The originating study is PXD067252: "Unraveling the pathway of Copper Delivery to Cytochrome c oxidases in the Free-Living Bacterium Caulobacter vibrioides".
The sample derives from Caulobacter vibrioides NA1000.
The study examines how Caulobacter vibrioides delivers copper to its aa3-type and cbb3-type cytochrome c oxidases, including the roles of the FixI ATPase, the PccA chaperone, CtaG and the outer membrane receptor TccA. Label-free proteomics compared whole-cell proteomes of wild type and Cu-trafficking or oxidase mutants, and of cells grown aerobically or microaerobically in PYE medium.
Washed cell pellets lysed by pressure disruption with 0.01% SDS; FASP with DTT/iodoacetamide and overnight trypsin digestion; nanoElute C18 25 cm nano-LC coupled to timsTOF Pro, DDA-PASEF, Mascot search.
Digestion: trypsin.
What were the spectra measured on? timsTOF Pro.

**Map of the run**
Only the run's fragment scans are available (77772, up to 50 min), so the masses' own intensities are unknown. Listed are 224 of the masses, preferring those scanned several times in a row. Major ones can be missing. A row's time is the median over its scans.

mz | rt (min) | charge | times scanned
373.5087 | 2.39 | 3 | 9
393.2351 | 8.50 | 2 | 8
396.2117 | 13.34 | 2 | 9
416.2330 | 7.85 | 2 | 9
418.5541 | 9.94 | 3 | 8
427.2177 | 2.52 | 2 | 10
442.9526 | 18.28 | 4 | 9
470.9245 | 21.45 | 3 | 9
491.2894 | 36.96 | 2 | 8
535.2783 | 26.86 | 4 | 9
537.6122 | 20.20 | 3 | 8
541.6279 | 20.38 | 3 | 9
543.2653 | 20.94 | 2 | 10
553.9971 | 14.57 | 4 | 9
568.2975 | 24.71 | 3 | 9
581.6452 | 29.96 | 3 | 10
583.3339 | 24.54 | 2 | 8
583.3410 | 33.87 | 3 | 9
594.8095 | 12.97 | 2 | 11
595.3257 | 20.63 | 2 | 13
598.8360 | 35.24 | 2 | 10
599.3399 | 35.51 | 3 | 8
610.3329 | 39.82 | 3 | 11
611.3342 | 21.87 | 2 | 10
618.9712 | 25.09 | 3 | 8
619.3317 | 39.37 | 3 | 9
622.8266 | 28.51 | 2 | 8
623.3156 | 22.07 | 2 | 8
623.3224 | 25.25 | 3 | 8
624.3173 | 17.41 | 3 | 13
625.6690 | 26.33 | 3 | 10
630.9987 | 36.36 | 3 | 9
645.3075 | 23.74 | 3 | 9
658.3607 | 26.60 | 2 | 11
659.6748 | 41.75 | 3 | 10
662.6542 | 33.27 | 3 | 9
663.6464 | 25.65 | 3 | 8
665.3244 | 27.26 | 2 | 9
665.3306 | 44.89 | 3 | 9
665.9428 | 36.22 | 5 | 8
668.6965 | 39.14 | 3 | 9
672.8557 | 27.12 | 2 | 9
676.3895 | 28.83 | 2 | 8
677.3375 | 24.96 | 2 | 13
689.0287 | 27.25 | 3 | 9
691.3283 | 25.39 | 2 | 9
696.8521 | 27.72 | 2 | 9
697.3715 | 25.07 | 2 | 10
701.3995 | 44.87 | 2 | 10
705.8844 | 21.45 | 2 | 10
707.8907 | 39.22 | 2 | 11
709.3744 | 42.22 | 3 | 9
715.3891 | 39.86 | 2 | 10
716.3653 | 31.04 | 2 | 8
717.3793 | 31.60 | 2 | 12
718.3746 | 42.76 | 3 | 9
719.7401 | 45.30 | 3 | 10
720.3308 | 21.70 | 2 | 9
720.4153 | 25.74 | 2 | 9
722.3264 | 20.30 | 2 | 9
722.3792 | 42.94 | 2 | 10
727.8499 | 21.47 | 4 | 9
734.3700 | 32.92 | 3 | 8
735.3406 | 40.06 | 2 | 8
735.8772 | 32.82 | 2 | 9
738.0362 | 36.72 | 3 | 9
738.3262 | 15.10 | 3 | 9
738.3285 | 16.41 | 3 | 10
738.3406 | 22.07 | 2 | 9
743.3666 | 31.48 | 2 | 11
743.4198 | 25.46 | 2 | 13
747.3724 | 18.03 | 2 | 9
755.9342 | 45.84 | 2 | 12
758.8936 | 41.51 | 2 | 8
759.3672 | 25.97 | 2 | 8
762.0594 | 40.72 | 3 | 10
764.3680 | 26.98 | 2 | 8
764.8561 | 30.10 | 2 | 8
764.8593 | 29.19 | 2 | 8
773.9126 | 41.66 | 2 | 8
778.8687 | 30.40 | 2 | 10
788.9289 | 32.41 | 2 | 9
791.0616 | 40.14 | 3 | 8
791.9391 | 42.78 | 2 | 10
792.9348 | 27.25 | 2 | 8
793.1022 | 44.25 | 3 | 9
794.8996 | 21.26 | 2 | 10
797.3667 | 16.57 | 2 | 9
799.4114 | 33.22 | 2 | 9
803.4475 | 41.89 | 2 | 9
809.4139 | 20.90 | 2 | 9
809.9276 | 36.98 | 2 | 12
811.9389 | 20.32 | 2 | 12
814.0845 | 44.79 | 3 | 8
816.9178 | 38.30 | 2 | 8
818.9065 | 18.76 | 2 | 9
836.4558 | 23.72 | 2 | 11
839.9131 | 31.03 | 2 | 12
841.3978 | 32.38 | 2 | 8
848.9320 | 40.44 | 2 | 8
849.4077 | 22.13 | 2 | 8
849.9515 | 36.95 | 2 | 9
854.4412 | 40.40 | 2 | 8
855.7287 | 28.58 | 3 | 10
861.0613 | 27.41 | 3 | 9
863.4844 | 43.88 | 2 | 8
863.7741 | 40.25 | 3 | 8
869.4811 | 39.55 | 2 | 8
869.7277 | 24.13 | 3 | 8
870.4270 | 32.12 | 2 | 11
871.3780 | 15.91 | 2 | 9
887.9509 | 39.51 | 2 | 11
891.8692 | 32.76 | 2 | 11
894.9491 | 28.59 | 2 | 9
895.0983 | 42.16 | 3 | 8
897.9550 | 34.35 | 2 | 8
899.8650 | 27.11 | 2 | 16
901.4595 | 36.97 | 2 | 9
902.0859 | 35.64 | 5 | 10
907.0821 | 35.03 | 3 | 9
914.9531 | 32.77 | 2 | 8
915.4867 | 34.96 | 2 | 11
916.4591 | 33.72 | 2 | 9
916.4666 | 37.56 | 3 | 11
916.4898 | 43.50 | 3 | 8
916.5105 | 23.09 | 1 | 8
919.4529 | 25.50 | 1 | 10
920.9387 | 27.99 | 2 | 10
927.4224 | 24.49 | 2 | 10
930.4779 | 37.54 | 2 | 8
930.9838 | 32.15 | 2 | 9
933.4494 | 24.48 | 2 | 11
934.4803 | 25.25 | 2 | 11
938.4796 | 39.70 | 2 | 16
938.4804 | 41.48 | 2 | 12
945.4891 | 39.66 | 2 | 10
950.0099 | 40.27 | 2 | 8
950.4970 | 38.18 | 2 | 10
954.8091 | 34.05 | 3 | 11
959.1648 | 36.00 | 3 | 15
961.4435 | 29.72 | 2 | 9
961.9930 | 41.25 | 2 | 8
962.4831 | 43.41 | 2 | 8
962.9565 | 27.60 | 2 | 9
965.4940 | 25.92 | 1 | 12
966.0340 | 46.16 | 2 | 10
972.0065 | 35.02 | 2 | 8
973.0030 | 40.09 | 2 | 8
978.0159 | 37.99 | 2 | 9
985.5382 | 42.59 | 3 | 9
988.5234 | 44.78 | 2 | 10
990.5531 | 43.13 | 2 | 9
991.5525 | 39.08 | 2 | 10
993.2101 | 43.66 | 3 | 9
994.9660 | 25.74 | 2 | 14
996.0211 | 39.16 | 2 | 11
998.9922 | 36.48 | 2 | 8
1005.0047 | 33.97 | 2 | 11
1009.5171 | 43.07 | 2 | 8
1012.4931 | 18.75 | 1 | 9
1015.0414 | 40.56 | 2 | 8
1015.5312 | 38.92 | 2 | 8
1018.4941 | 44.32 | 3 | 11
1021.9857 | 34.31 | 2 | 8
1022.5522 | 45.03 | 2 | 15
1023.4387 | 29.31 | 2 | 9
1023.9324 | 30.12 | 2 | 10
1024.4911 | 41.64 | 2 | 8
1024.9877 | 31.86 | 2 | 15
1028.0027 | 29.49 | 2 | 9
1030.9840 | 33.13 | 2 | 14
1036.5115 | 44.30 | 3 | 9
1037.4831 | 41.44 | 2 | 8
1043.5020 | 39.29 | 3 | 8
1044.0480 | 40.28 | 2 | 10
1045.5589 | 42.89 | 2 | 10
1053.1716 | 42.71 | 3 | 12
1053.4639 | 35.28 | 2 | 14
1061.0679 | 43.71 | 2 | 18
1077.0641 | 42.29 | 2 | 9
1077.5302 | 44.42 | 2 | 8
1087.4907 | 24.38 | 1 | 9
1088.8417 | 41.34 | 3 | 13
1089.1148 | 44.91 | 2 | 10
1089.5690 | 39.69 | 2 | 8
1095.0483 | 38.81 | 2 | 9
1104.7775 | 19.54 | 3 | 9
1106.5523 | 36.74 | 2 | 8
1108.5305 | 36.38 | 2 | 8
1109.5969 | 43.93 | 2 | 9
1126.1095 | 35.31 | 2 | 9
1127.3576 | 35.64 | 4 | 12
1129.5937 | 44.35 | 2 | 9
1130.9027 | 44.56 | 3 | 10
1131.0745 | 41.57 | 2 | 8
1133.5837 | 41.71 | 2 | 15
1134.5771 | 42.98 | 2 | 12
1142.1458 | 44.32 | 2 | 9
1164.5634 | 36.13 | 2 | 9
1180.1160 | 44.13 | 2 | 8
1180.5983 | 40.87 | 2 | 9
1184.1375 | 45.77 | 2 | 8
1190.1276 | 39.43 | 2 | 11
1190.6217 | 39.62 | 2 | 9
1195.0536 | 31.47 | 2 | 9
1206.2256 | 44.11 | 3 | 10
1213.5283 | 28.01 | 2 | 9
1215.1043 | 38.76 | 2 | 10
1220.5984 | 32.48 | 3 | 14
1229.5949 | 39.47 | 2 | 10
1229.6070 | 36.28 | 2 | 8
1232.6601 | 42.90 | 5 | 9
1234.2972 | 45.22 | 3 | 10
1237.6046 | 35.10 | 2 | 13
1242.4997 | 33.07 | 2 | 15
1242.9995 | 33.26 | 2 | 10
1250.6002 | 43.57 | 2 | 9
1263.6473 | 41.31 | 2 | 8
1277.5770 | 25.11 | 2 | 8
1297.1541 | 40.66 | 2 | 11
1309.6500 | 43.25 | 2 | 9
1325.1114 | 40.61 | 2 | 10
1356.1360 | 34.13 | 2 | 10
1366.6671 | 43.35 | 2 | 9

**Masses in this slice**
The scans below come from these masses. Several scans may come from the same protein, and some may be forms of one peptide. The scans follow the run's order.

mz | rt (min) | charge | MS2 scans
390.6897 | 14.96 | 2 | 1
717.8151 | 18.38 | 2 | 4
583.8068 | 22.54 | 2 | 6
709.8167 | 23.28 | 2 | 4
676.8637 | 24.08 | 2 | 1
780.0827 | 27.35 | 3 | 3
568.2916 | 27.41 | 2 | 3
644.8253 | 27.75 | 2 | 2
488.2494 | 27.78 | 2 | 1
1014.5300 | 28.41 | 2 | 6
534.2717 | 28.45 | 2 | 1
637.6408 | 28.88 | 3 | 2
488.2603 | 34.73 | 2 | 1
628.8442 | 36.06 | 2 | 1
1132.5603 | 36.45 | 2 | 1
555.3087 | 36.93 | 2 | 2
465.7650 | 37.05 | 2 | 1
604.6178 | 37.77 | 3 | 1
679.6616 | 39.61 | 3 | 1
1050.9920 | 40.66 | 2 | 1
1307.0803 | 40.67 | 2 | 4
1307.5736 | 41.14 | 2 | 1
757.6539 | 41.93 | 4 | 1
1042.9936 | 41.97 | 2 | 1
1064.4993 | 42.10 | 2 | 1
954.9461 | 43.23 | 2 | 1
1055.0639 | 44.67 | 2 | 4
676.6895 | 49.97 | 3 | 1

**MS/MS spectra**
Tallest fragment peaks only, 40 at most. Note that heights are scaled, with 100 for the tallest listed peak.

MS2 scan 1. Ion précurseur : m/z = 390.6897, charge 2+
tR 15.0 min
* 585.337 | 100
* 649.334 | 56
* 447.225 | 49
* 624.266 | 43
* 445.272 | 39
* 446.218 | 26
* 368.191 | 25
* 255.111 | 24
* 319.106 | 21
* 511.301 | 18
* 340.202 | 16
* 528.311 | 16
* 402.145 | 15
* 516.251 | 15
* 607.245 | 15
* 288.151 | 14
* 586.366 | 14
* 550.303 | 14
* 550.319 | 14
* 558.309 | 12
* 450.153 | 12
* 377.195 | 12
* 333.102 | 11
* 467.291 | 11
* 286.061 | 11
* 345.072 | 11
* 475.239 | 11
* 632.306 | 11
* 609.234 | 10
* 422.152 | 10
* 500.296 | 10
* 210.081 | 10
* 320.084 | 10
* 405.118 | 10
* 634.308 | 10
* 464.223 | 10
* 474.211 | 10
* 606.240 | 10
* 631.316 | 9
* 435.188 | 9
Peptide candidates: {"MGM[Oxidation]NLAK": 0.90}
Source protein: Amidophosphoribosyltransferase (purF, A0A0H3C8U0)
Interpreted peaks: 445.272 is y4, 649.334 is y6, 450.153 is b4, 528.311 is y5-CH4SO, 288.151 is y5-NH3^2, 585.337 is y6-CH4SO, 632.306 is y6-NH3, 422.152 is a4

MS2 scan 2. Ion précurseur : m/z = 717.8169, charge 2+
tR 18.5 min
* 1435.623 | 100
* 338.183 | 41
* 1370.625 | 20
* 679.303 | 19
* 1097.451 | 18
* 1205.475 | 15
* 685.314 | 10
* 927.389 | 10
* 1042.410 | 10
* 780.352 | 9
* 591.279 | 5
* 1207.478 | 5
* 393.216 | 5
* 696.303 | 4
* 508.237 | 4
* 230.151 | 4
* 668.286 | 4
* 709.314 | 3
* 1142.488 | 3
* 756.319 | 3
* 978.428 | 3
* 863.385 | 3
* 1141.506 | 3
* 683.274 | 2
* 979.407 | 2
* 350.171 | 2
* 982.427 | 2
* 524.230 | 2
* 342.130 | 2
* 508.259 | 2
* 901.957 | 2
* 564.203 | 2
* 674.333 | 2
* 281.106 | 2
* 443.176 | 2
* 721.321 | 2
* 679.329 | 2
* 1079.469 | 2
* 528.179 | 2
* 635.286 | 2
Peptide candidates: {"TKYDM[Oxidation]TPEDYR": 0.99}
Source protein: ROS/MUCR transcriptional regulator MucR2 (mucR2, A0A0H3C684)
Interpreted peaks: 338.183 is y2, 679.303 is y5, 780.352 is y6, 927.389 is y7, 1042.410 is y8, 1205.475 is y9, 230.151 is b2, 393.216 is b3, 508.237 is b4, 756.319 is b6, 982.427 is b8, 1097.451 is b9, 863.385 is y7-CH4SO, 591.279 is b5-CH4SO, 709.314 is prec-NH3^2, 342.130 is internal PED, 443.176 is internal TPED

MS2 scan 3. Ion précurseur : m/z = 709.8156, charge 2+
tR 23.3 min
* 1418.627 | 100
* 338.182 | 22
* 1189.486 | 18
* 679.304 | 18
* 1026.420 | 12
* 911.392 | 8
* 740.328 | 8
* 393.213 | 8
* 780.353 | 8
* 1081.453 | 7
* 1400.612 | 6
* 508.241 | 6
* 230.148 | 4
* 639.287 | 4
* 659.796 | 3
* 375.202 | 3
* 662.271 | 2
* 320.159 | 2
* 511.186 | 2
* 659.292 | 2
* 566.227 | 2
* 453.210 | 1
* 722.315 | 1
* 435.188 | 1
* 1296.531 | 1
Relative to scan 2, this peptide measures about 16.00 Da lighter. Recurring here: scan 2's b2, b3, b4, y2, y5 and y6. Moved by the same mass: scan 2's b6 to 740.328, b9 to 1081.453, y7 to 911.392, y8 to 1026.420, y9 to 1189.486.
Peptide candidates: {"TKYDMTPEDYR": 0.99}
Source protein: ROS/MUCR transcriptional regulator MucR2 (mucR2, A0A0H3C684)
Interpreted peaks: 338.182 is y2, 453.210 is y3, 679.304 is y5, 780.353 is y6, 911.392 is y7, 1026.420 is y8, 1189.486 is y9, 659.292 is y10^2, 230.148 is b2, 393.213 is b3, 508.241 is b4, 639.287 is b5, 740.328 is b6, 1081.453 is b9, 375.202 is b3-H2O, 722.315 is b6-H2O, 1418.627 is prec, 511.186 is internal YDMT, 659.796 is y10^2+i

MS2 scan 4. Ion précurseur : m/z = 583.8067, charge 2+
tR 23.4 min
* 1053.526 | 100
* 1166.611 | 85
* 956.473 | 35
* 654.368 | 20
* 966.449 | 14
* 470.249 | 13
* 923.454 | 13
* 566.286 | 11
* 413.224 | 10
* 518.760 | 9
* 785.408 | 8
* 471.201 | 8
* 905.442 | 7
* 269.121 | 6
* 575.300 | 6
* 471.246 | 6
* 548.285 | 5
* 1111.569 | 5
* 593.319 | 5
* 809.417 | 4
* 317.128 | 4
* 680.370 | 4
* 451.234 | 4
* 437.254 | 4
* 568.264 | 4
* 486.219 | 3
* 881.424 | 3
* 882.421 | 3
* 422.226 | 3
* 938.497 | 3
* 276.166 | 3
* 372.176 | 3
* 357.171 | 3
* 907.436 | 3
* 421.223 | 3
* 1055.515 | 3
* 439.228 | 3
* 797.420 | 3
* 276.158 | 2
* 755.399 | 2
Peptide candidates: {"LPGNMAIGHTR": 0.99}
Source protein: Amidophosphoribosyltransferase (purF, A0A0H3C8U0)
Interpreted peaks: 276.166 is y2, 413.224 is y3, 470.249 is y4, 654.368 is y6, 785.408 is y7, 956.473 is y9, 1053.526 is y10, 882.421 is y8-NH3, 575.300 is prec-NH3^2, 1166.611 is prec, 317.128 is internal NMA, 471.201 is internal PGNMA

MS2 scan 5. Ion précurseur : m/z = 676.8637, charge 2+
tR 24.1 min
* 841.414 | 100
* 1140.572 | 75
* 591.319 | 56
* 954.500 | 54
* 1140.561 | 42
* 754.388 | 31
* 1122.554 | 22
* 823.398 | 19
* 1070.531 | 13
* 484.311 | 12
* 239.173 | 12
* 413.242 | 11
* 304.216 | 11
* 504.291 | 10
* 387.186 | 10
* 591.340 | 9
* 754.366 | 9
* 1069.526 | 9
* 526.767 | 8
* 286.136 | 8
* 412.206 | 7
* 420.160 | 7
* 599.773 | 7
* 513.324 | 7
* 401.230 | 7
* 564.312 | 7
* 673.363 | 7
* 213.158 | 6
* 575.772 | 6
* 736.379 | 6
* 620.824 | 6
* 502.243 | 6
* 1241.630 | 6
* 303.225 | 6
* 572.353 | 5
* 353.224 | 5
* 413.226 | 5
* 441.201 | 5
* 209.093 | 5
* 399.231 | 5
Peptide candidates: {"LVADLSYSSNKR": 0.99}
Source protein: TonB-dependent receptor (CCNA_01830, A0A0H3CAE7)
Interpreted peaks: 504.291 is y4, 591.319 is y5, 754.388 is y6, 841.414 is y7, 954.500 is y8, 1069.526 is y9, 1140.561 is y10, 213.158 is b2, 399.231 is b4, 736.379 is y6-H2O, 823.398 is y7-H2O, 412.206 is y7-H2O^2, 1122.554 is y10-H2O, 387.186 is internal ADLS

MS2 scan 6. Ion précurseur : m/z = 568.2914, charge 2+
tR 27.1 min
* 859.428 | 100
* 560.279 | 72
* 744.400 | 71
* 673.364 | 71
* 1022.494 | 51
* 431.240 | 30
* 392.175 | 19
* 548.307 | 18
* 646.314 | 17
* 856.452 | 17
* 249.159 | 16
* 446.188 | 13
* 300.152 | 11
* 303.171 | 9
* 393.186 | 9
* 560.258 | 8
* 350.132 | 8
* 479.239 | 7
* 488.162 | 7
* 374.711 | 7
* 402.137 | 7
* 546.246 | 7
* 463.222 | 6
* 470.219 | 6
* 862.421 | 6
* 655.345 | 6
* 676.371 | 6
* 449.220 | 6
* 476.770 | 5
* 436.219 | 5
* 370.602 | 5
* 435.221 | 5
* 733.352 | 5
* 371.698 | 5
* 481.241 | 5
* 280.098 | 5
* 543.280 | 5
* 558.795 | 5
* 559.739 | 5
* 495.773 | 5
Peptide candidates: {"LYDALEAGQR": 0.99}
Source protein: Amidophosphoribosyltransferase (purF, A0A0H3C8U0)
Interpreted peaks: 431.240 is y4, 560.279 is y5, 673.364 is y6, 744.400 is y7, 859.428 is y8, 1022.494 is y9, 463.222 is b4, 655.345 is y6-H2O, 249.159 is a2, 435.221 is a4

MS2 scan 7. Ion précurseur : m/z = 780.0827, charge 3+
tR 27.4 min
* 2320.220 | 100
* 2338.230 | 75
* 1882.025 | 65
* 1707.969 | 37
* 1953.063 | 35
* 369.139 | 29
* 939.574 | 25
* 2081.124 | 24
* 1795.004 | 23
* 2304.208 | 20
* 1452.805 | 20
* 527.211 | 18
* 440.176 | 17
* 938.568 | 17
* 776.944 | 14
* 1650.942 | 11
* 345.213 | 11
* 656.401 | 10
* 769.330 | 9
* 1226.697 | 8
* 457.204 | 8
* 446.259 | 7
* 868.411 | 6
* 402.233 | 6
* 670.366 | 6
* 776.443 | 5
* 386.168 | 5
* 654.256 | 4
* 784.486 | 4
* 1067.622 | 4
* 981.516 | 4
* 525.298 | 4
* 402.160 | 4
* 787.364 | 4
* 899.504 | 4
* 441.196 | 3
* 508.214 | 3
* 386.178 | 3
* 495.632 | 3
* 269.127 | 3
Peptide candidates: {"QEQASSGVVINGTEPGKPITPTK": 0.99}
Source protein: TonB-dependent receptor (CCNA_01830, A0A0H3CAE7)
Interpreted peaks: 345.213 is y3, 446.259 is y4, 656.401 is y6, 784.486 is y7, 938.568 is y9, 1067.622 is y10, 670.366 is y13^2, 1452.805 is y14, 776.443 is y15^2, 1650.942 is y16, 1707.969 is y17, 1795.004 is y18, 1882.025 is y19, 1953.063 is y20, 2081.124 is y21, 386.168 is b3, 457.204 is b4, 787.364 is b8, 525.298 is y10-H2O^2, 369.139 is b3-NH3, 440.176 is b4-NH3, 527.211 is b5-NH3, 868.411 is b9-H2O, 2338.230 is prec, 402.160 is internal NGTE

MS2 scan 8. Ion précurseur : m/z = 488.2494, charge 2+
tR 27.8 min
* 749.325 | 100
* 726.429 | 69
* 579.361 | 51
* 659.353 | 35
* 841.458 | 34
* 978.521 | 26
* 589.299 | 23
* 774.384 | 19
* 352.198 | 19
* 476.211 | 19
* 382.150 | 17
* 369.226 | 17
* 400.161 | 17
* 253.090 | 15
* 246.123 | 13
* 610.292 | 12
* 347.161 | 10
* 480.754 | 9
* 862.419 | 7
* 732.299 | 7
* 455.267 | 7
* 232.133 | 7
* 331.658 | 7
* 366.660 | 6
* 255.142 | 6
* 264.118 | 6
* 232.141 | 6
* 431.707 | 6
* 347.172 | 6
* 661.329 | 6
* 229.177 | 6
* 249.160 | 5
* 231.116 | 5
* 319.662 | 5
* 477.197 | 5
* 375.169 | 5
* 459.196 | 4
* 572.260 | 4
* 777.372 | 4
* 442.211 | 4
Peptide candidates: {"LIC[Carbamidomethyl]LEDGR": 0.99}
Source protein: ROS/MUCR transcriptional regulator MucR2 (mucR2, A0A0H3C684)
Interpreted peaks: 232.141 is y2, 347.172 is y3, 476.211 is y4, 589.299 is y5, 749.325 is y6, 375.169 is y6^2, 862.419 is y7, 431.707 is y7^2, 572.260 is y5-NH3, 732.299 is y6-NH3, 366.660 is y6-NH3^2

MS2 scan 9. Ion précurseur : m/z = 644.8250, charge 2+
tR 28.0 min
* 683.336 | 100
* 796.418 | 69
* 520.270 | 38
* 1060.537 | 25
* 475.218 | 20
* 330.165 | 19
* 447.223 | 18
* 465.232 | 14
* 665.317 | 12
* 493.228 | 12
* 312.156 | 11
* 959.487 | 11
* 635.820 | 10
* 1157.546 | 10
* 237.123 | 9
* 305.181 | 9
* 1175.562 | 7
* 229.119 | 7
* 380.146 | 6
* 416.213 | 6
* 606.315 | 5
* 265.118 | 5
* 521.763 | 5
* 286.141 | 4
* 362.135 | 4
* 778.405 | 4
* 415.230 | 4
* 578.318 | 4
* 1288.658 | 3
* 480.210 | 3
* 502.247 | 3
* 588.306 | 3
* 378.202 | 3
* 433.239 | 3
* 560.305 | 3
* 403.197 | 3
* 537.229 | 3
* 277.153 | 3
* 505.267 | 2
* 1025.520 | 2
Peptide candidates: {"LDTYIYSQTGK": 0.99}
Source protein: TonB-dependent receptor (CCNA_01830, A0A0H3CAE7)
Interpreted peaks: 305.181 is y3, 433.239 is y4, 520.270 is y5, 683.336 is y6, 796.418 is y7, 959.487 is y8, 1060.537 is y9, 1175.562 is y10, 229.119 is b2, 330.165 is b3, 493.228 is b4, 606.315 is b5, 415.230 is y4-H2O, 416.213 is y4-NH3, 665.317 is y6-H2O, 778.405 is y7-H2O, 521.763 is y9-H2O^2, 1157.546 is y10-H2O, 312.156 is b3-H2O, 475.218 is b4-H2O, 588.306 is b5-H2O, 465.232 is a4, 578.318 is a5, 635.820 is prec-H2O^2, 237.123 is internal TY-CO, 265.118 is internal TY, 277.153 is internal YI, 362.135 is internal DTY-H2O, 378.202 is internal TYI, 380.146 is internal DTY, 480.210 is internal YSQT

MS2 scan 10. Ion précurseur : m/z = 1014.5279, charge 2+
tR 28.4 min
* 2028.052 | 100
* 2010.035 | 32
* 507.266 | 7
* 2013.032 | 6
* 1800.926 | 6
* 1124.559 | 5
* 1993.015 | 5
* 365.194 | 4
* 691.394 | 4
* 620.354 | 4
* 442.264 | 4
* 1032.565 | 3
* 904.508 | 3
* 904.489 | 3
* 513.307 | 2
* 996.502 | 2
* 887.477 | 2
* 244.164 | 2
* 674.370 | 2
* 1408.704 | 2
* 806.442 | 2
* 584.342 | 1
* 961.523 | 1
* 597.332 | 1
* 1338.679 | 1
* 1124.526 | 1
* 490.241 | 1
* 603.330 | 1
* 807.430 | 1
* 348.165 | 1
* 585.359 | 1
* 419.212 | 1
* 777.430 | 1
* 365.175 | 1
Peptide candidates: {"QVHAALANVGAPDAEAAPTPK": 0.99}
Source protein: ROS/MUCR transcriptional regulator MucR2 (mucR2, A0A0H3C684)
Interpreted peaks: 244.164 is y2, 442.264 is y4, 513.307 is y5, 584.342 is y6, 996.502 is y10, 1124.559 is y12, 1408.704 is y15, 1800.926 is y19, 365.194 is b3, 507.266 is b5, 620.354 is b6, 691.394 is b7, 904.508 is b9, 961.523 is b10, 1032.565 is b11, 348.165 is b3-NH3, 490.241 is b5-NH3, 603.330 is b6-NH3, 674.370 is b7-NH3, 887.477 is b9-NH3, 2028.052 is prec

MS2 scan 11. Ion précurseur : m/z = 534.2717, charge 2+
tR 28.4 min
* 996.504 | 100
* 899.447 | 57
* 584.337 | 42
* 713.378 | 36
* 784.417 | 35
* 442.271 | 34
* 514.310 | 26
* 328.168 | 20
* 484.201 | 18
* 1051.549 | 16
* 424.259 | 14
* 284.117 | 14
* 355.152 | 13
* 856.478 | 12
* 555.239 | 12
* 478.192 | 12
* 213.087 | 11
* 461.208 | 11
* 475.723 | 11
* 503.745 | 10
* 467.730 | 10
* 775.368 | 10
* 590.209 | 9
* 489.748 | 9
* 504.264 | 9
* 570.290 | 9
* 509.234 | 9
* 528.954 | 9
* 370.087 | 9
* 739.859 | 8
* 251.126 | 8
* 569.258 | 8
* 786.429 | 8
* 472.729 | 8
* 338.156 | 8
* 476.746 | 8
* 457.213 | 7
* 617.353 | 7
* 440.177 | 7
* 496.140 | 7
Against scan 10, this peptide measures about 960.51 Da lighter. The peaks in common include scan 10's y4, y6 and y10.
Peptide candidates: {"APDAEAAPTPK": 0.99}
Source protein: ROS/MUCR transcriptional regulator MucR2 (mucR2, A0A0H3C684)
Interpreted peaks: 442.271 is y4, 584.337 is y6, 713.378 is y7, 784.417 is y8, 899.447 is y9, 996.504 is y10, 484.201 is b5, 555.239 is b6, 424.259 is y4-H2O, 489.748 is y10-H2O^2, 213.087 is internal PD

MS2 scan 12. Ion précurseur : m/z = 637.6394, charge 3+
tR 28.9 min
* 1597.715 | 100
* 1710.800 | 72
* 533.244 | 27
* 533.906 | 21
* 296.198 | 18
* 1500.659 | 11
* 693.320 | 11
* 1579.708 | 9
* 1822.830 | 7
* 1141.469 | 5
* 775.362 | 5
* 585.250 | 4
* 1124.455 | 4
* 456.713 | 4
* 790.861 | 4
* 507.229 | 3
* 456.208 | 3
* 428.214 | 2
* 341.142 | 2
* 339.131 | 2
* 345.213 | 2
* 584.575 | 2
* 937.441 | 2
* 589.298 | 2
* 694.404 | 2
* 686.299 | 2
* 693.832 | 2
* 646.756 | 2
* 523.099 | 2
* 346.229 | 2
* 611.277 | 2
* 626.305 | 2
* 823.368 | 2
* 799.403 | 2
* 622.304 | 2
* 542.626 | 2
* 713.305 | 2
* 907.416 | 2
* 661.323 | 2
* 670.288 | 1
Peptide candidates: {"VTLPDGSVETHDADEGIR": 0.99}
Source protein: 3-ketoacyl-CoA thiolase (CCNA_00820, A0A0H3C6D4)
Interpreted peaks: 589.298 is y5, 775.362 is y7, 456.713 is y8^2, 693.320 is y13^2, 1500.659 is y14, 1597.715 is y15, 533.244 is y15^3, 1710.800 is y16, 626.305 is b12^2, 1579.708 is y15-H2O, 296.198 is b3-H2O, 456.208 is internal PDGSV, 585.250 is internal PDGSVE

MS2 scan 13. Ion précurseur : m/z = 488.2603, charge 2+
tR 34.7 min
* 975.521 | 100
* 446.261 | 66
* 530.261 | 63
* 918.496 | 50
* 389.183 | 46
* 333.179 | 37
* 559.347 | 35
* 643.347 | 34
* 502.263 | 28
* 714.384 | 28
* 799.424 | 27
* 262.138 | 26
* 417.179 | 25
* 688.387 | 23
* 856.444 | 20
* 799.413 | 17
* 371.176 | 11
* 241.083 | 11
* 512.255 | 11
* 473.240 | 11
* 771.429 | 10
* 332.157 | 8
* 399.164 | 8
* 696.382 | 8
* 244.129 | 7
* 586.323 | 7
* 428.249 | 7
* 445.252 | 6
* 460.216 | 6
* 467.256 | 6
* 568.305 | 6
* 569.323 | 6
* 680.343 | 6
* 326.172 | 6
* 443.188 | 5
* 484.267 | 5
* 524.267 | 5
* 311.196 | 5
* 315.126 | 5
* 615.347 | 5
Peptide candidates: {"GFT[Dehydrated]EILADK": 0.85}
Source protein: TonB-dependent receptor (CCNA_01830, A0A0H3CAE7)
Interpreted peaks: 262.138 is y2, 333.179 is y3, 446.261 is y4, 559.347 is y5, 688.387 is y6, 771.429 is y7, 918.496 is y8, 417.179 is b4, 530.261 is b5, 643.347 is b6, 714.384 is b7, 244.129 is y2-H2O, 428.249 is y4-H2O, 399.164 is b4-H2O, 512.255 is b5-H2O, 696.382 is b7-H2O, 389.183 is a4, 615.347 is a6, 975.521 is prec, 326.172 is internal T[Dehydrated]EI, 473.240 is internal FT[Dehydrated]EI

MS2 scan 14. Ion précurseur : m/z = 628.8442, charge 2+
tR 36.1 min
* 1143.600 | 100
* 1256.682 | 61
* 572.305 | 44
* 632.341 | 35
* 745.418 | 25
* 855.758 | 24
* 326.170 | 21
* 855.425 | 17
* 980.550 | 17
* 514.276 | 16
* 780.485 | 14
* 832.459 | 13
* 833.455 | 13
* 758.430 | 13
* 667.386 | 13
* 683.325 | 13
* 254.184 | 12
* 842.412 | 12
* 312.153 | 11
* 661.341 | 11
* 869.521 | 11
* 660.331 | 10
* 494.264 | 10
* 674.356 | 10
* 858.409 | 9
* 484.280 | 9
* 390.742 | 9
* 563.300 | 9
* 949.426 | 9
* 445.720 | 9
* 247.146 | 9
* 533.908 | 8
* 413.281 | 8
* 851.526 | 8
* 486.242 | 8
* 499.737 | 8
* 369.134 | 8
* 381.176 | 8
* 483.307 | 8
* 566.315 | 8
Peptide candidates: {"LPDVSIGESIAR": 0.90}
Source protein: TonB-dependent receptor (CCNA_01830, A0A0H3CAE7)
Interpreted peaks: 632.341 is y6, 745.418 is y7, 832.459 is y8, 1143.600 is y11, 572.305 is y11^2, 326.170 is b3, 563.300 is y11-H2O^2, 494.264 is b5-H2O, 1256.682 is prec, 833.455 is y8+i

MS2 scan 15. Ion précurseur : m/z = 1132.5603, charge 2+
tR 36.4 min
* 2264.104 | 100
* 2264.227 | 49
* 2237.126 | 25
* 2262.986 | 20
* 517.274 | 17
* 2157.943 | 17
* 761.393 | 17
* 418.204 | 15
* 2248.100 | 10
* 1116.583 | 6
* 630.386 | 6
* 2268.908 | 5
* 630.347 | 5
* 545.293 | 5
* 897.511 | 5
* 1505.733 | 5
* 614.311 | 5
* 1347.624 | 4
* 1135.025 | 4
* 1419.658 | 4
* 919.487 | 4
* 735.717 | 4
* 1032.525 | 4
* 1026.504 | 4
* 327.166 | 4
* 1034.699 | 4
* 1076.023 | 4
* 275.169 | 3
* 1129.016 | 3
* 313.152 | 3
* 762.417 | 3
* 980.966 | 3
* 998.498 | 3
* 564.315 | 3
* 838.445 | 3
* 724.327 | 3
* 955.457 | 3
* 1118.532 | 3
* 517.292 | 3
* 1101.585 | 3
Peptide candidates: {"LTAATSSQIC[Carbamidomethyl]DGAAGVMIVNER": 0.90}
Source protein: 3-ketoacyl-CoA thiolase (CCNA_00820, A0A0H3C6D4)
Interpreted peaks: 418.204 is y3, 517.274 is y4, 630.347 is y5, 761.393 is y6, 1116.583 is y11, 1076.023 is y21^2, 545.293 is b6, 1347.624 is b14, 980.966 is y19-H2O^2, 614.311 is b7-H2O, 2264.104 is prec

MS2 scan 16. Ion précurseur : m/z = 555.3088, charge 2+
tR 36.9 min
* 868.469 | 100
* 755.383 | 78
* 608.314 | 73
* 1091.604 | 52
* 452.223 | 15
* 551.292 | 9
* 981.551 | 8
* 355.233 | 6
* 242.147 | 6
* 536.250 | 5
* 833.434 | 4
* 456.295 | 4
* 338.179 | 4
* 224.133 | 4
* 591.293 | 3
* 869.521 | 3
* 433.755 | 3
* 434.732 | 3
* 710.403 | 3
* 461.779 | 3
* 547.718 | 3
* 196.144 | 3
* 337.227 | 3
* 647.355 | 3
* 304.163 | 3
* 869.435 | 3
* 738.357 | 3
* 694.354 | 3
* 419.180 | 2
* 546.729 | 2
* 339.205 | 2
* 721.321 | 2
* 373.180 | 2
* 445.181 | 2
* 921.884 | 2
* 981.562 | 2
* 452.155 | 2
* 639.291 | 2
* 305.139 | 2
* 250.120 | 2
Peptide candidates: {"QILFGVNYR": 0.99}
Source protein: TonB-dependent receptor (CCNA_01830, A0A0H3CAE7)
Interpreted peaks: 338.179 is y2, 452.223 is y3, 551.292 is y4, 608.314 is y5, 755.383 is y6, 868.469 is y7, 434.732 is y7^2, 981.551 is y8, 242.147 is b2, 355.233 is b3, 591.293 is y5-NH3, 738.357 is y6-NH3, 337.227 is b3-H2O, 304.163 is internal FGV

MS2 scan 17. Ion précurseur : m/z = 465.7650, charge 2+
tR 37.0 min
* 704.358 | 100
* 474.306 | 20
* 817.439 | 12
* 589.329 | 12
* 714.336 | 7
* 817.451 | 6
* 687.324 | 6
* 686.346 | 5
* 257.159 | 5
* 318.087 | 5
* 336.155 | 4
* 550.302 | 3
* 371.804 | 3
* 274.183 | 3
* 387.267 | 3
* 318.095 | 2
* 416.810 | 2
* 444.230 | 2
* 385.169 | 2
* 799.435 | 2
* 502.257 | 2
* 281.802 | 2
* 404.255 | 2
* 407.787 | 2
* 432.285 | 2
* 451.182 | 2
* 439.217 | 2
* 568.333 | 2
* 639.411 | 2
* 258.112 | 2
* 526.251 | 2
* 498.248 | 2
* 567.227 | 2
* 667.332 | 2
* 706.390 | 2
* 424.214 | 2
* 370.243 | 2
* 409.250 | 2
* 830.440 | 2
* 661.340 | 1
Peptide candidates: {"LIDDSIVR": 0.99}
Source protein: Amidophosphoribosyltransferase (purF, A0A0H3C8U0)
Interpreted peaks: 274.183 is y2, 387.267 is y3, 474.306 is y4, 589.329 is y5, 704.358 is y6, 817.439 is y7, 257.159 is y2-NH3, 370.243 is y3-NH3, 686.346 is y6-H2O, 687.324 is y6-NH3, 799.435 is y7-H2O, 439.217 is b4-H2O, 526.251 is b5-H2O, 318.095 is internal DDS

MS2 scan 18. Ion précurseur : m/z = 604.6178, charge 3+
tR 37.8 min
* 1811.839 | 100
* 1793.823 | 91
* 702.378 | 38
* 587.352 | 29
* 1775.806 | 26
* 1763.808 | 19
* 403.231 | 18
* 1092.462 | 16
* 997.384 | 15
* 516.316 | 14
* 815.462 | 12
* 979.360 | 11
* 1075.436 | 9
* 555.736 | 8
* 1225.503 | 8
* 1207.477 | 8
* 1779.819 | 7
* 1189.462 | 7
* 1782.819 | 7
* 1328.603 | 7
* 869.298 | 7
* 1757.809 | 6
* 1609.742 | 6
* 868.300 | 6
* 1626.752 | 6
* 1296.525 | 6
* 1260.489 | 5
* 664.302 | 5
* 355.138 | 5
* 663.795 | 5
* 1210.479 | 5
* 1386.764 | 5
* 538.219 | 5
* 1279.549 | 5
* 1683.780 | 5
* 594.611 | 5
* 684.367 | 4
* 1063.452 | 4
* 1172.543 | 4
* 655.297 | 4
Peptide candidates: {"HMGHVGDAFTGADLVQ[Deamidated]R": 0.30}
Source protein: Amidophosphoribosyltransferase (purF, A0A0H3C8U0), if the peptide is right
Interpreted peaks: 403.231 is y3, 516.316 is y4, 702.378 is y6, 555.736 is b11^2, 1296.525 is b13, 684.367 is y6-H2O, 1092.462 is b11-H2O, 1811.839 is prec

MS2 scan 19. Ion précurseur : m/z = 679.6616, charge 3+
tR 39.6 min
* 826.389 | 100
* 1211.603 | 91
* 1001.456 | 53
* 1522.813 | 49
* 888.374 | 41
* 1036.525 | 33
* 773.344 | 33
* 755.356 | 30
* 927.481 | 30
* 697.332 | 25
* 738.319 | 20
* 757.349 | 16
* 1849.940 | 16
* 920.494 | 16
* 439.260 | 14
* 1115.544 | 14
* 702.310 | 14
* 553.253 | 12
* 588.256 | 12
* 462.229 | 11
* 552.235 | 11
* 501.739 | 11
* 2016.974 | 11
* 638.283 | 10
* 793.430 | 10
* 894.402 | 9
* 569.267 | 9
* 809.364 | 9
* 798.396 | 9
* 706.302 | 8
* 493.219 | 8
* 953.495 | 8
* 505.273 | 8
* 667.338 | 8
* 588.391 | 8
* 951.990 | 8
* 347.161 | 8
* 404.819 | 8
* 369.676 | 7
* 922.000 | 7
Peptide candidates: {"KYYNWAPILDANYYDK": 0.99}
Source protein: TonB-dependent receptor (CCNA_01830, A0A0H3CAE7)
Interpreted peaks: 588.256 is y4, 702.310 is y5, 773.344 is y6, 888.374 is y7, 1001.456 is y8, 1211.603 is y10, 569.267 is b4, 755.356 is b5, 826.389 is b6, 462.229 is b7^2, 1036.525 is b8, 552.235 is b4-NH3, 738.319 is b5-NH3, 809.364 is b6-NH3, 798.396 is b13-NH3^2

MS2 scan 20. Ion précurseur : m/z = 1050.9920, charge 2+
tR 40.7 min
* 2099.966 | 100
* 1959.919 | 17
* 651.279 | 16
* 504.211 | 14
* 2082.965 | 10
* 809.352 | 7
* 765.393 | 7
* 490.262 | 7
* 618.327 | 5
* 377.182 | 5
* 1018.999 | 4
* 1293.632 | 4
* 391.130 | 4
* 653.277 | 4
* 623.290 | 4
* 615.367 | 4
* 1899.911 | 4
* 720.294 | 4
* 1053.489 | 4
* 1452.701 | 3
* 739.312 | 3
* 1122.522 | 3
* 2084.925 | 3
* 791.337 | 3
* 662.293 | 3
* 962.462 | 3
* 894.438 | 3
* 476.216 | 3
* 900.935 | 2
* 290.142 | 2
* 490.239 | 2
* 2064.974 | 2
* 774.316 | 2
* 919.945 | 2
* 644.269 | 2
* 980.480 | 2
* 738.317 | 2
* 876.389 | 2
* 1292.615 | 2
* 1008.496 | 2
Peptide candidates: {"M[Oxidation]DQLFSAGLNNEFQLSDR": 0.99}
Source protein: TonB-dependent receptor (CCNA_01830, A0A0H3CAE7)
Interpreted peaks: 290.142 is y2, 377.182 is y3, 490.262 is y4, 618.327 is y5, 765.393 is y6, 894.438 is y7, 1122.522 is y9, 1292.615 is y11, 919.945 is y16^2, 391.130 is b3, 504.211 is b4, 651.279 is b5, 738.317 is b6, 809.352 is b7, 720.294 is b6-H2O, 791.337 is b7-H2O, 476.216 is a4, 623.290 is a5

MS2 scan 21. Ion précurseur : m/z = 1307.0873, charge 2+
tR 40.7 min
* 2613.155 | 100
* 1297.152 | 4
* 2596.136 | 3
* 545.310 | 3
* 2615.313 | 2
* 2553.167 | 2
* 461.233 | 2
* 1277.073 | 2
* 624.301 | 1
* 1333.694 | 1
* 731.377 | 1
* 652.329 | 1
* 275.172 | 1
Peptide candidates: {"IGFQVADNGFSQYDEGFNYADAGK": 0.60}
Source protein: TonB-dependent receptor (CCNA_01830, A0A0H3CAE7), if the peptide is right
Interpreted peaks: 275.172 is y3, 461.233 is y5, 624.301 is y6, 545.310 is b5, 731.377 is b7, 2613.155 is prec

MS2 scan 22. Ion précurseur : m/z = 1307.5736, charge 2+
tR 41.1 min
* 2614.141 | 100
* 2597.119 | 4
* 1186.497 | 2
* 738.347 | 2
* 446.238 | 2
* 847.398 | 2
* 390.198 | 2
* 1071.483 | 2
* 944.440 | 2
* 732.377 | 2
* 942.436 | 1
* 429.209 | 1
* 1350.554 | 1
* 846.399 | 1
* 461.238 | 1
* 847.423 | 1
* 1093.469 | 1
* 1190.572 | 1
Peptide candidates: {"IGFQVADN[Deamidated]GFSQYDEGFNYADAGK": 0.80}
Source protein: TonB-dependent receptor (CCNA_01830, A0A0H3CAE7), if the peptide is right
Interpreted peaks: 390.198 is y4, 461.238 is y5, 738.347 is y7, 942.436 is y9, 1071.483 is y10, 1186.497 is y11, 446.238 is b4, 846.399 is b8, 429.209 is b4-NH3, 2614.141 is prec

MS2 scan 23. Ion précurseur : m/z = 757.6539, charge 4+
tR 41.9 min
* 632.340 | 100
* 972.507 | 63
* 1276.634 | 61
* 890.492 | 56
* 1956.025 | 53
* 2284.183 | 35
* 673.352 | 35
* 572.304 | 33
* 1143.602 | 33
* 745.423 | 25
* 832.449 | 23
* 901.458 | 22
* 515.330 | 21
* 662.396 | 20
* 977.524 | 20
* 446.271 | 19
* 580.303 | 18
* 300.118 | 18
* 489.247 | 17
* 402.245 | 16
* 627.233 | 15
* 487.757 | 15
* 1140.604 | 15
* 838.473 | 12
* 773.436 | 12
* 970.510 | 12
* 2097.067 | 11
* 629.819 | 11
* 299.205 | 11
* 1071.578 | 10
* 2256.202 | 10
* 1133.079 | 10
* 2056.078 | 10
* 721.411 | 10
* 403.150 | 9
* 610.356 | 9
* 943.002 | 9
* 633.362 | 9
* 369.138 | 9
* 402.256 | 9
Against scan 14, the neutral mass is about 1770.91 Da heavier. Shared peaks include that scan's y6, y7, y8, y11 and y11^2. Moved by the same mass: scan 14's b3 to 2097.067 (b20 here).
Peptide candidates: {"KNETSIVEAVSAEDIGKLPDVSIGESIAR": 0.90}
Source protein: TonB-dependent receptor (CCNA_01830, A0A0H3CAE7)
Interpreted peaks: 446.271 is y4, 632.340 is y6, 745.423 is y7, 832.449 is y8, 1143.602 is y11, 572.304 is y11^2, 721.411 is y14^2, 2056.078 is y20, 2256.202 is y22, 673.352 is b6, 901.458 is b8, 972.507 is b9, 1071.578 is b10, 943.002 is b18^2, 2097.067 is b20, 970.510 is y19-NH3^2, 1140.604 is b11-H2O, 1133.079 is b22-H2O^2

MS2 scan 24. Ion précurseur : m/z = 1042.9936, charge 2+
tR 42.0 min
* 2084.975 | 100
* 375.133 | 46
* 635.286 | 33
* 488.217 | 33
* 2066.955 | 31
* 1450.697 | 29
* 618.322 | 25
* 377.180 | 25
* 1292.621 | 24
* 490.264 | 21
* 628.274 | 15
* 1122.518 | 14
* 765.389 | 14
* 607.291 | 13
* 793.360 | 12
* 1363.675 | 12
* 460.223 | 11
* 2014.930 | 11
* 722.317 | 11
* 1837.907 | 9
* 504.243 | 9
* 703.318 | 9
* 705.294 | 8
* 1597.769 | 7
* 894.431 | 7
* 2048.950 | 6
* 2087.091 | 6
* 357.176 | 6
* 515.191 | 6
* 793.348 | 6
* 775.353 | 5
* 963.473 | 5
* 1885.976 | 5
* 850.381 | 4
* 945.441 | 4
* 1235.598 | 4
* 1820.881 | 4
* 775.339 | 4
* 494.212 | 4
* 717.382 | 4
Relative to scan 20, this peptide measures about 16.00 Da lighter. Shared peaks include scan 20's y3, y4, y5, y6, y7, y9 and y11. Moved by the same mass: that scan's b3 to 375.133, b4 to 488.217, b5 to 635.286, b6 to 722.317, b7 to 793.360.
Peptide candidates: {"MDQLFSAGLNNEFQLSDR": 0.99}
Source protein: TonB-dependent receptor (CCNA_01830, A0A0H3CAE7)
Interpreted peaks: 377.180 is y3, 490.264 is y4, 618.322 is y5, 765.389 is y6, 894.431 is y7, 1122.518 is y9, 1235.598 is y10, 1292.621 is y11, 1363.675 is y12, 1450.697 is y13, 1597.769 is y14, 375.133 is b3, 488.217 is b4, 635.286 is b5, 722.317 is b6, 793.360 is b7, 850.381 is b8, 963.473 is b9, 1820.881 is y16-H2O, 705.294 is b6-NH3, 775.339 is b7-H2O, 945.441 is b9-H2O, 460.223 is a4, 607.291 is a5, 2084.975 is prec, 357.176 is internal DQL, 504.243 is internal DQLF

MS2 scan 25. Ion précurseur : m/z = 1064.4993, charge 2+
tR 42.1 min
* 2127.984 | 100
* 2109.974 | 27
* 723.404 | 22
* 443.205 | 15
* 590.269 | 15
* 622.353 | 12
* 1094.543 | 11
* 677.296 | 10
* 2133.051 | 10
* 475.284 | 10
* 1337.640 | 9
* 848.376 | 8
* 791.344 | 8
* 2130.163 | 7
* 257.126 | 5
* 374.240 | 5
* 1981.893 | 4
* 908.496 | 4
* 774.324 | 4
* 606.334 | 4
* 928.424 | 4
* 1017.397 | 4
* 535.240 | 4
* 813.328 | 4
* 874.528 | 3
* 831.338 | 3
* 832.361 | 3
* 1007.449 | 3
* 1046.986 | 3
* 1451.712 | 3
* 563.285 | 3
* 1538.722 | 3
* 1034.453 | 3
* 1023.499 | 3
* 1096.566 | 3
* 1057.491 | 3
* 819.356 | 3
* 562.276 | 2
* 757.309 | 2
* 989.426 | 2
Peptide candidates: {"GAQWFSNGWADNATFTNIK": 0.99}
Source protein: TonB-dependent receptor (CCNA_01830, A0A0H3CAE7)
Interpreted peaks: 374.240 is y3, 475.284 is y4, 622.353 is y5, 723.404 is y6, 908.496 is y8, 1023.499 is y9, 1094.543 is y10, 1337.640 is y12, 1451.712 is y13, 1538.722 is y14, 257.126 is b3, 443.205 is b4, 590.269 is b5, 677.296 is b6, 791.344 is b7, 848.376 is b8, 1034.453 is b9, 1981.893 is b18, 774.324 is b7-NH3, 831.338 is b8-NH3, 562.276 is a5, 2127.984 is prec

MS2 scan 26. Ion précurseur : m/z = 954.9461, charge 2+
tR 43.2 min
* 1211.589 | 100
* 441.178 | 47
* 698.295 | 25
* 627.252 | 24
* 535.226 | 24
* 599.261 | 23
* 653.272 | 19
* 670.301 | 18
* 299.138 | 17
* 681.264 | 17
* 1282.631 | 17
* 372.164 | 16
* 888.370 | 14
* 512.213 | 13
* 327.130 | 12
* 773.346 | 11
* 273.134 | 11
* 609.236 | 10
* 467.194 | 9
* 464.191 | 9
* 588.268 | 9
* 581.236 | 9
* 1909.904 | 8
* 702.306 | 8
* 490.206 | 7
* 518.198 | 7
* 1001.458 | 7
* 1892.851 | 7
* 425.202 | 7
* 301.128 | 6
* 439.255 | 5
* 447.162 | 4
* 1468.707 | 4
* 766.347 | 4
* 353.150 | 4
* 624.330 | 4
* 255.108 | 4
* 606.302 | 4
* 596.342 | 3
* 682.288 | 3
Compared with scan 19, the neutral mass is about 128.09 Da lighter. Recurring here: scan 19's y4, y5, y6, y7, y8 and y10. Shifted by that mass: that scan's b4 to 441.178 (b3 here), b6 to 698.295 (b5 here).
Peptide candidates: {"YYNWAPILDANYYDK": 0.99}
Source protein: TonB-dependent receptor (CCNA_01830, A0A0H3CAE7)
Interpreted peaks: 425.202 is y3, 588.268 is y4, 702.306 is y5, 773.346 is y6, 888.370 is y7, 1001.458 is y8, 1211.589 is y10, 606.302 is y10^2, 1282.631 is y11, 1468.707 is y12, 327.130 is b2, 441.178 is b3, 627.252 is b4, 698.295 is b5, 609.236 is b4-H2O, 681.264 is b5-NH3, 299.138 is a2, 599.261 is a4, 670.301 is a5, 273.134 is internal NW-CO, 301.128 is internal NW, 372.164 is internal NWA, 439.255 is internal PILD, 464.191 is internal YNW, 512.213 is internal ANYY, 535.226 is internal YNWA, 624.330 is internal PILDAN

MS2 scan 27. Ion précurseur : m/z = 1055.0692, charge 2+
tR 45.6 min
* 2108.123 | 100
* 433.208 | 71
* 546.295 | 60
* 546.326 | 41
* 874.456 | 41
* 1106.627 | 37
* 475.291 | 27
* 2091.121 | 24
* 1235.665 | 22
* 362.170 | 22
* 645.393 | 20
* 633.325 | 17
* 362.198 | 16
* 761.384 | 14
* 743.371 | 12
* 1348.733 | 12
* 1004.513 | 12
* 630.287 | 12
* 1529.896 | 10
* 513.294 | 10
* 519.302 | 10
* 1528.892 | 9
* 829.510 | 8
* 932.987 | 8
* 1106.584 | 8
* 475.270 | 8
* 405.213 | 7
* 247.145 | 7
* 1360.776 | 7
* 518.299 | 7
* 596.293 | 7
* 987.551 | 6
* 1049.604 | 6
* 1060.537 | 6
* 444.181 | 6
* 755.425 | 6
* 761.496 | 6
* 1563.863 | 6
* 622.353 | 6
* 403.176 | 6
Peptide candidates: {"FVDAISQIEGGYALVAITNK": 0.99}
Source protein: Amidophosphoribosyltransferase (purF, A0A0H3C8U0)
Interpreted peaks: 362.198 is y3, 475.291 is y4, 546.326 is y5, 645.393 is y6, 829.510 is y8, 1049.604 is y10, 1106.627 is y11, 1235.665 is y12, 1348.733 is y13, 1563.863 is y15, 247.145 is b2, 362.170 is b3, 433.208 is b4, 546.295 is b5, 633.325 is b6, 761.384 is b7, 874.456 is b8, 1060.537 is b10, 743.371 is b7-H2O, 405.213 is a4, 518.299 is a5

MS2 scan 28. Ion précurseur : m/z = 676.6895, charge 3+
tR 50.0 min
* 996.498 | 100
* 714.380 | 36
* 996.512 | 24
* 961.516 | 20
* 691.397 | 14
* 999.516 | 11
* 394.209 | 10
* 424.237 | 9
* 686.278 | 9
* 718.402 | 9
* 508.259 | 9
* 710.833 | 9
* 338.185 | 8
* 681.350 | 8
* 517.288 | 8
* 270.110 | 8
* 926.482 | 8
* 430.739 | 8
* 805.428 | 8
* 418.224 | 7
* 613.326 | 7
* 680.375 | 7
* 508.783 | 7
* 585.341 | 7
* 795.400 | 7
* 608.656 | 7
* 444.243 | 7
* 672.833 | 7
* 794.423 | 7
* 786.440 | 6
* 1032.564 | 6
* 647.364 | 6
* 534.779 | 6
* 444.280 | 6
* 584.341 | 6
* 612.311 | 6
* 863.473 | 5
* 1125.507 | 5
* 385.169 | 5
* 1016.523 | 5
The same neutral mass as scan 10, in a different charge state, but 22 min later. Recurring here: that scan's b7, b10, b11, y6 and y10.
Peptide candidates: {"QVHAALANVGAPDAEAAPTPK": 0.90}
Source protein: ROS/MUCR transcriptional regulator MucR2 (mucR2, A0A0H3C684)
Interpreted peaks: 584.341 is y6, 996.498 is y10, 612.311 is y13^2, 691.397 is b7, 805.428 is b8, 961.516 is b10, 1032.564 is b11, 418.224 is b4-H2O, 394.209 is b8-H2O^2, 444.243 is b9-NH3^2

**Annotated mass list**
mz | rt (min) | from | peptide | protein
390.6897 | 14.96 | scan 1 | MGM[Oxidation]NLAK | purF
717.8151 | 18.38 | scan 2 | TKYDM[Oxidation]TPEDYR | mucR2
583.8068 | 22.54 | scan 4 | LPGNMAIGHTR | purF
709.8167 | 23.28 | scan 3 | TKYDMTPEDYR | mucR2
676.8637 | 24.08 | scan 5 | LVADLSYSSNKR | TonB-dependent receptor (A0A0H3CAE7)
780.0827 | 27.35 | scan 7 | QEQASSGVVINGTEPGKPITPTK | TonB-dependent receptor (A0A0H3CAE7)
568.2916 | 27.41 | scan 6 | LYDALEAGQR | purF
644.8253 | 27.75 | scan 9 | LDTYIYSQTGK | TonB-dependent receptor (A0A0H3CAE7)
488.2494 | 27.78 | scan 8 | LIC[Carbamidomethyl]LEDGR | mucR2
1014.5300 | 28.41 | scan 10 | QVHAALANVGAPDAEAAPTPK | mucR2
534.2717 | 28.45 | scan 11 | APDAEAAPTPK | mucR2
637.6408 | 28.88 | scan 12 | VTLPDGSVETHDADEGIR | 3-ketoacyl-CoA thiolase (A0A0H3C6D4)
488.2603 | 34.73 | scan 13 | GFT[Dehydrated]EILADK | TonB-dependent receptor (A0A0H3CAE7)
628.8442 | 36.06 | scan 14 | LPDVSIGESIAR | TonB-dependent receptor (A0A0H3CAE7)
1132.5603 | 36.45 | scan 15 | LTAATSSQIC[Carbamidomethyl]DGAAGVMIVNER | 3-ketoacyl-CoA thiolase (A0A0H3C6D4)
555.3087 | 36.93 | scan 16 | QILFGVNYR | TonB-dependent receptor (A0A0H3CAE7)
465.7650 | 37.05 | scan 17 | LIDDSIVR | purF
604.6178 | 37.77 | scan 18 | HMGHVGDAFTGADLVQ[Deamidated]R (only a guess) | purF, if the peptide is right
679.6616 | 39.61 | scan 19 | KYYNWAPILDANYYDK | TonB-dependent receptor (A0A0H3CAE7)
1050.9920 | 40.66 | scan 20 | M[Oxidation]DQLFSAGLNNEFQLSDR | TonB-dependent receptor (A0A0H3CAE7)
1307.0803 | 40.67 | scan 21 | IGFQVADNGFSQYDEGFNYADAGK (uncertain) | TonB-dependent receptor (A0A0H3CAE7), if the peptide is right
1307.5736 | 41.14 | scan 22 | IGFQVADN[Deamidated]GFSQYDEGFNYADAGK (uncertain) | TonB-dependent receptor (A0A0H3CAE7), if the peptide is right
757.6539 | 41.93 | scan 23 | KNETSIVEAVSAEDIGKLPDVSIGESIAR | TonB-dependent receptor (A0A0H3CAE7)
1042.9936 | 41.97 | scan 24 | MDQLFSAGLNNEFQLSDR | TonB-dependent receptor (A0A0H3CAE7)
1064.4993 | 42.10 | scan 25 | GAQWFSNGWADNATFTNIK | TonB-dependent receptor (A0A0H3CAE7)
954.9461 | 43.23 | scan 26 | YYNWAPILDANYYDK | TonB-dependent receptor (A0A0H3CAE7)
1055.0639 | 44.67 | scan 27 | FVDAISQIEGGYALVAITNK | purF
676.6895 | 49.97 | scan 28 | QVHAALANVGAPDAEAAPTPK | mucR2

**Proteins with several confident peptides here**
- Scans 1, 4, 6, 17 and 27: 5 peptides of Amidophosphoribosyltransferase (purF, A0A0H3C8U0). These scans cover residues 90-100, 174-193, 289-295, 370-377 and 448-457 of its 500 residues. Scan 18 may belong here too.
- Scans 2, 3, 8, 10, 11 and 28: 4 peptides of ROS/MUCR transcriptional regulator MucR2 (mucR2, A0A0H3C684). These scans cover residues 35-55, 70-77 and 88-98 of its 139 residues.
- Scans 5, 7, 9, 13, 14, 16, 19, 20, 23, 24, 25 and 26: 11 peptides of TonB-dependent receptor (CCNA_01830, A0A0H3CAE7). These scans cover residues 71-99, 317-335, 365-382, 385-396, 557-572, 605-627, 736-746, 875-883 and 944-952 of its 953 residues. Scans 21 and 22 may belong here too.
- Scans 12 and 15: 2 peptides of 3-ketoacyl-CoA thiolase (CCNA_00820, A0A0H3C6D4). These scans cover residues 202-219 and 239-260 of its 390 residues.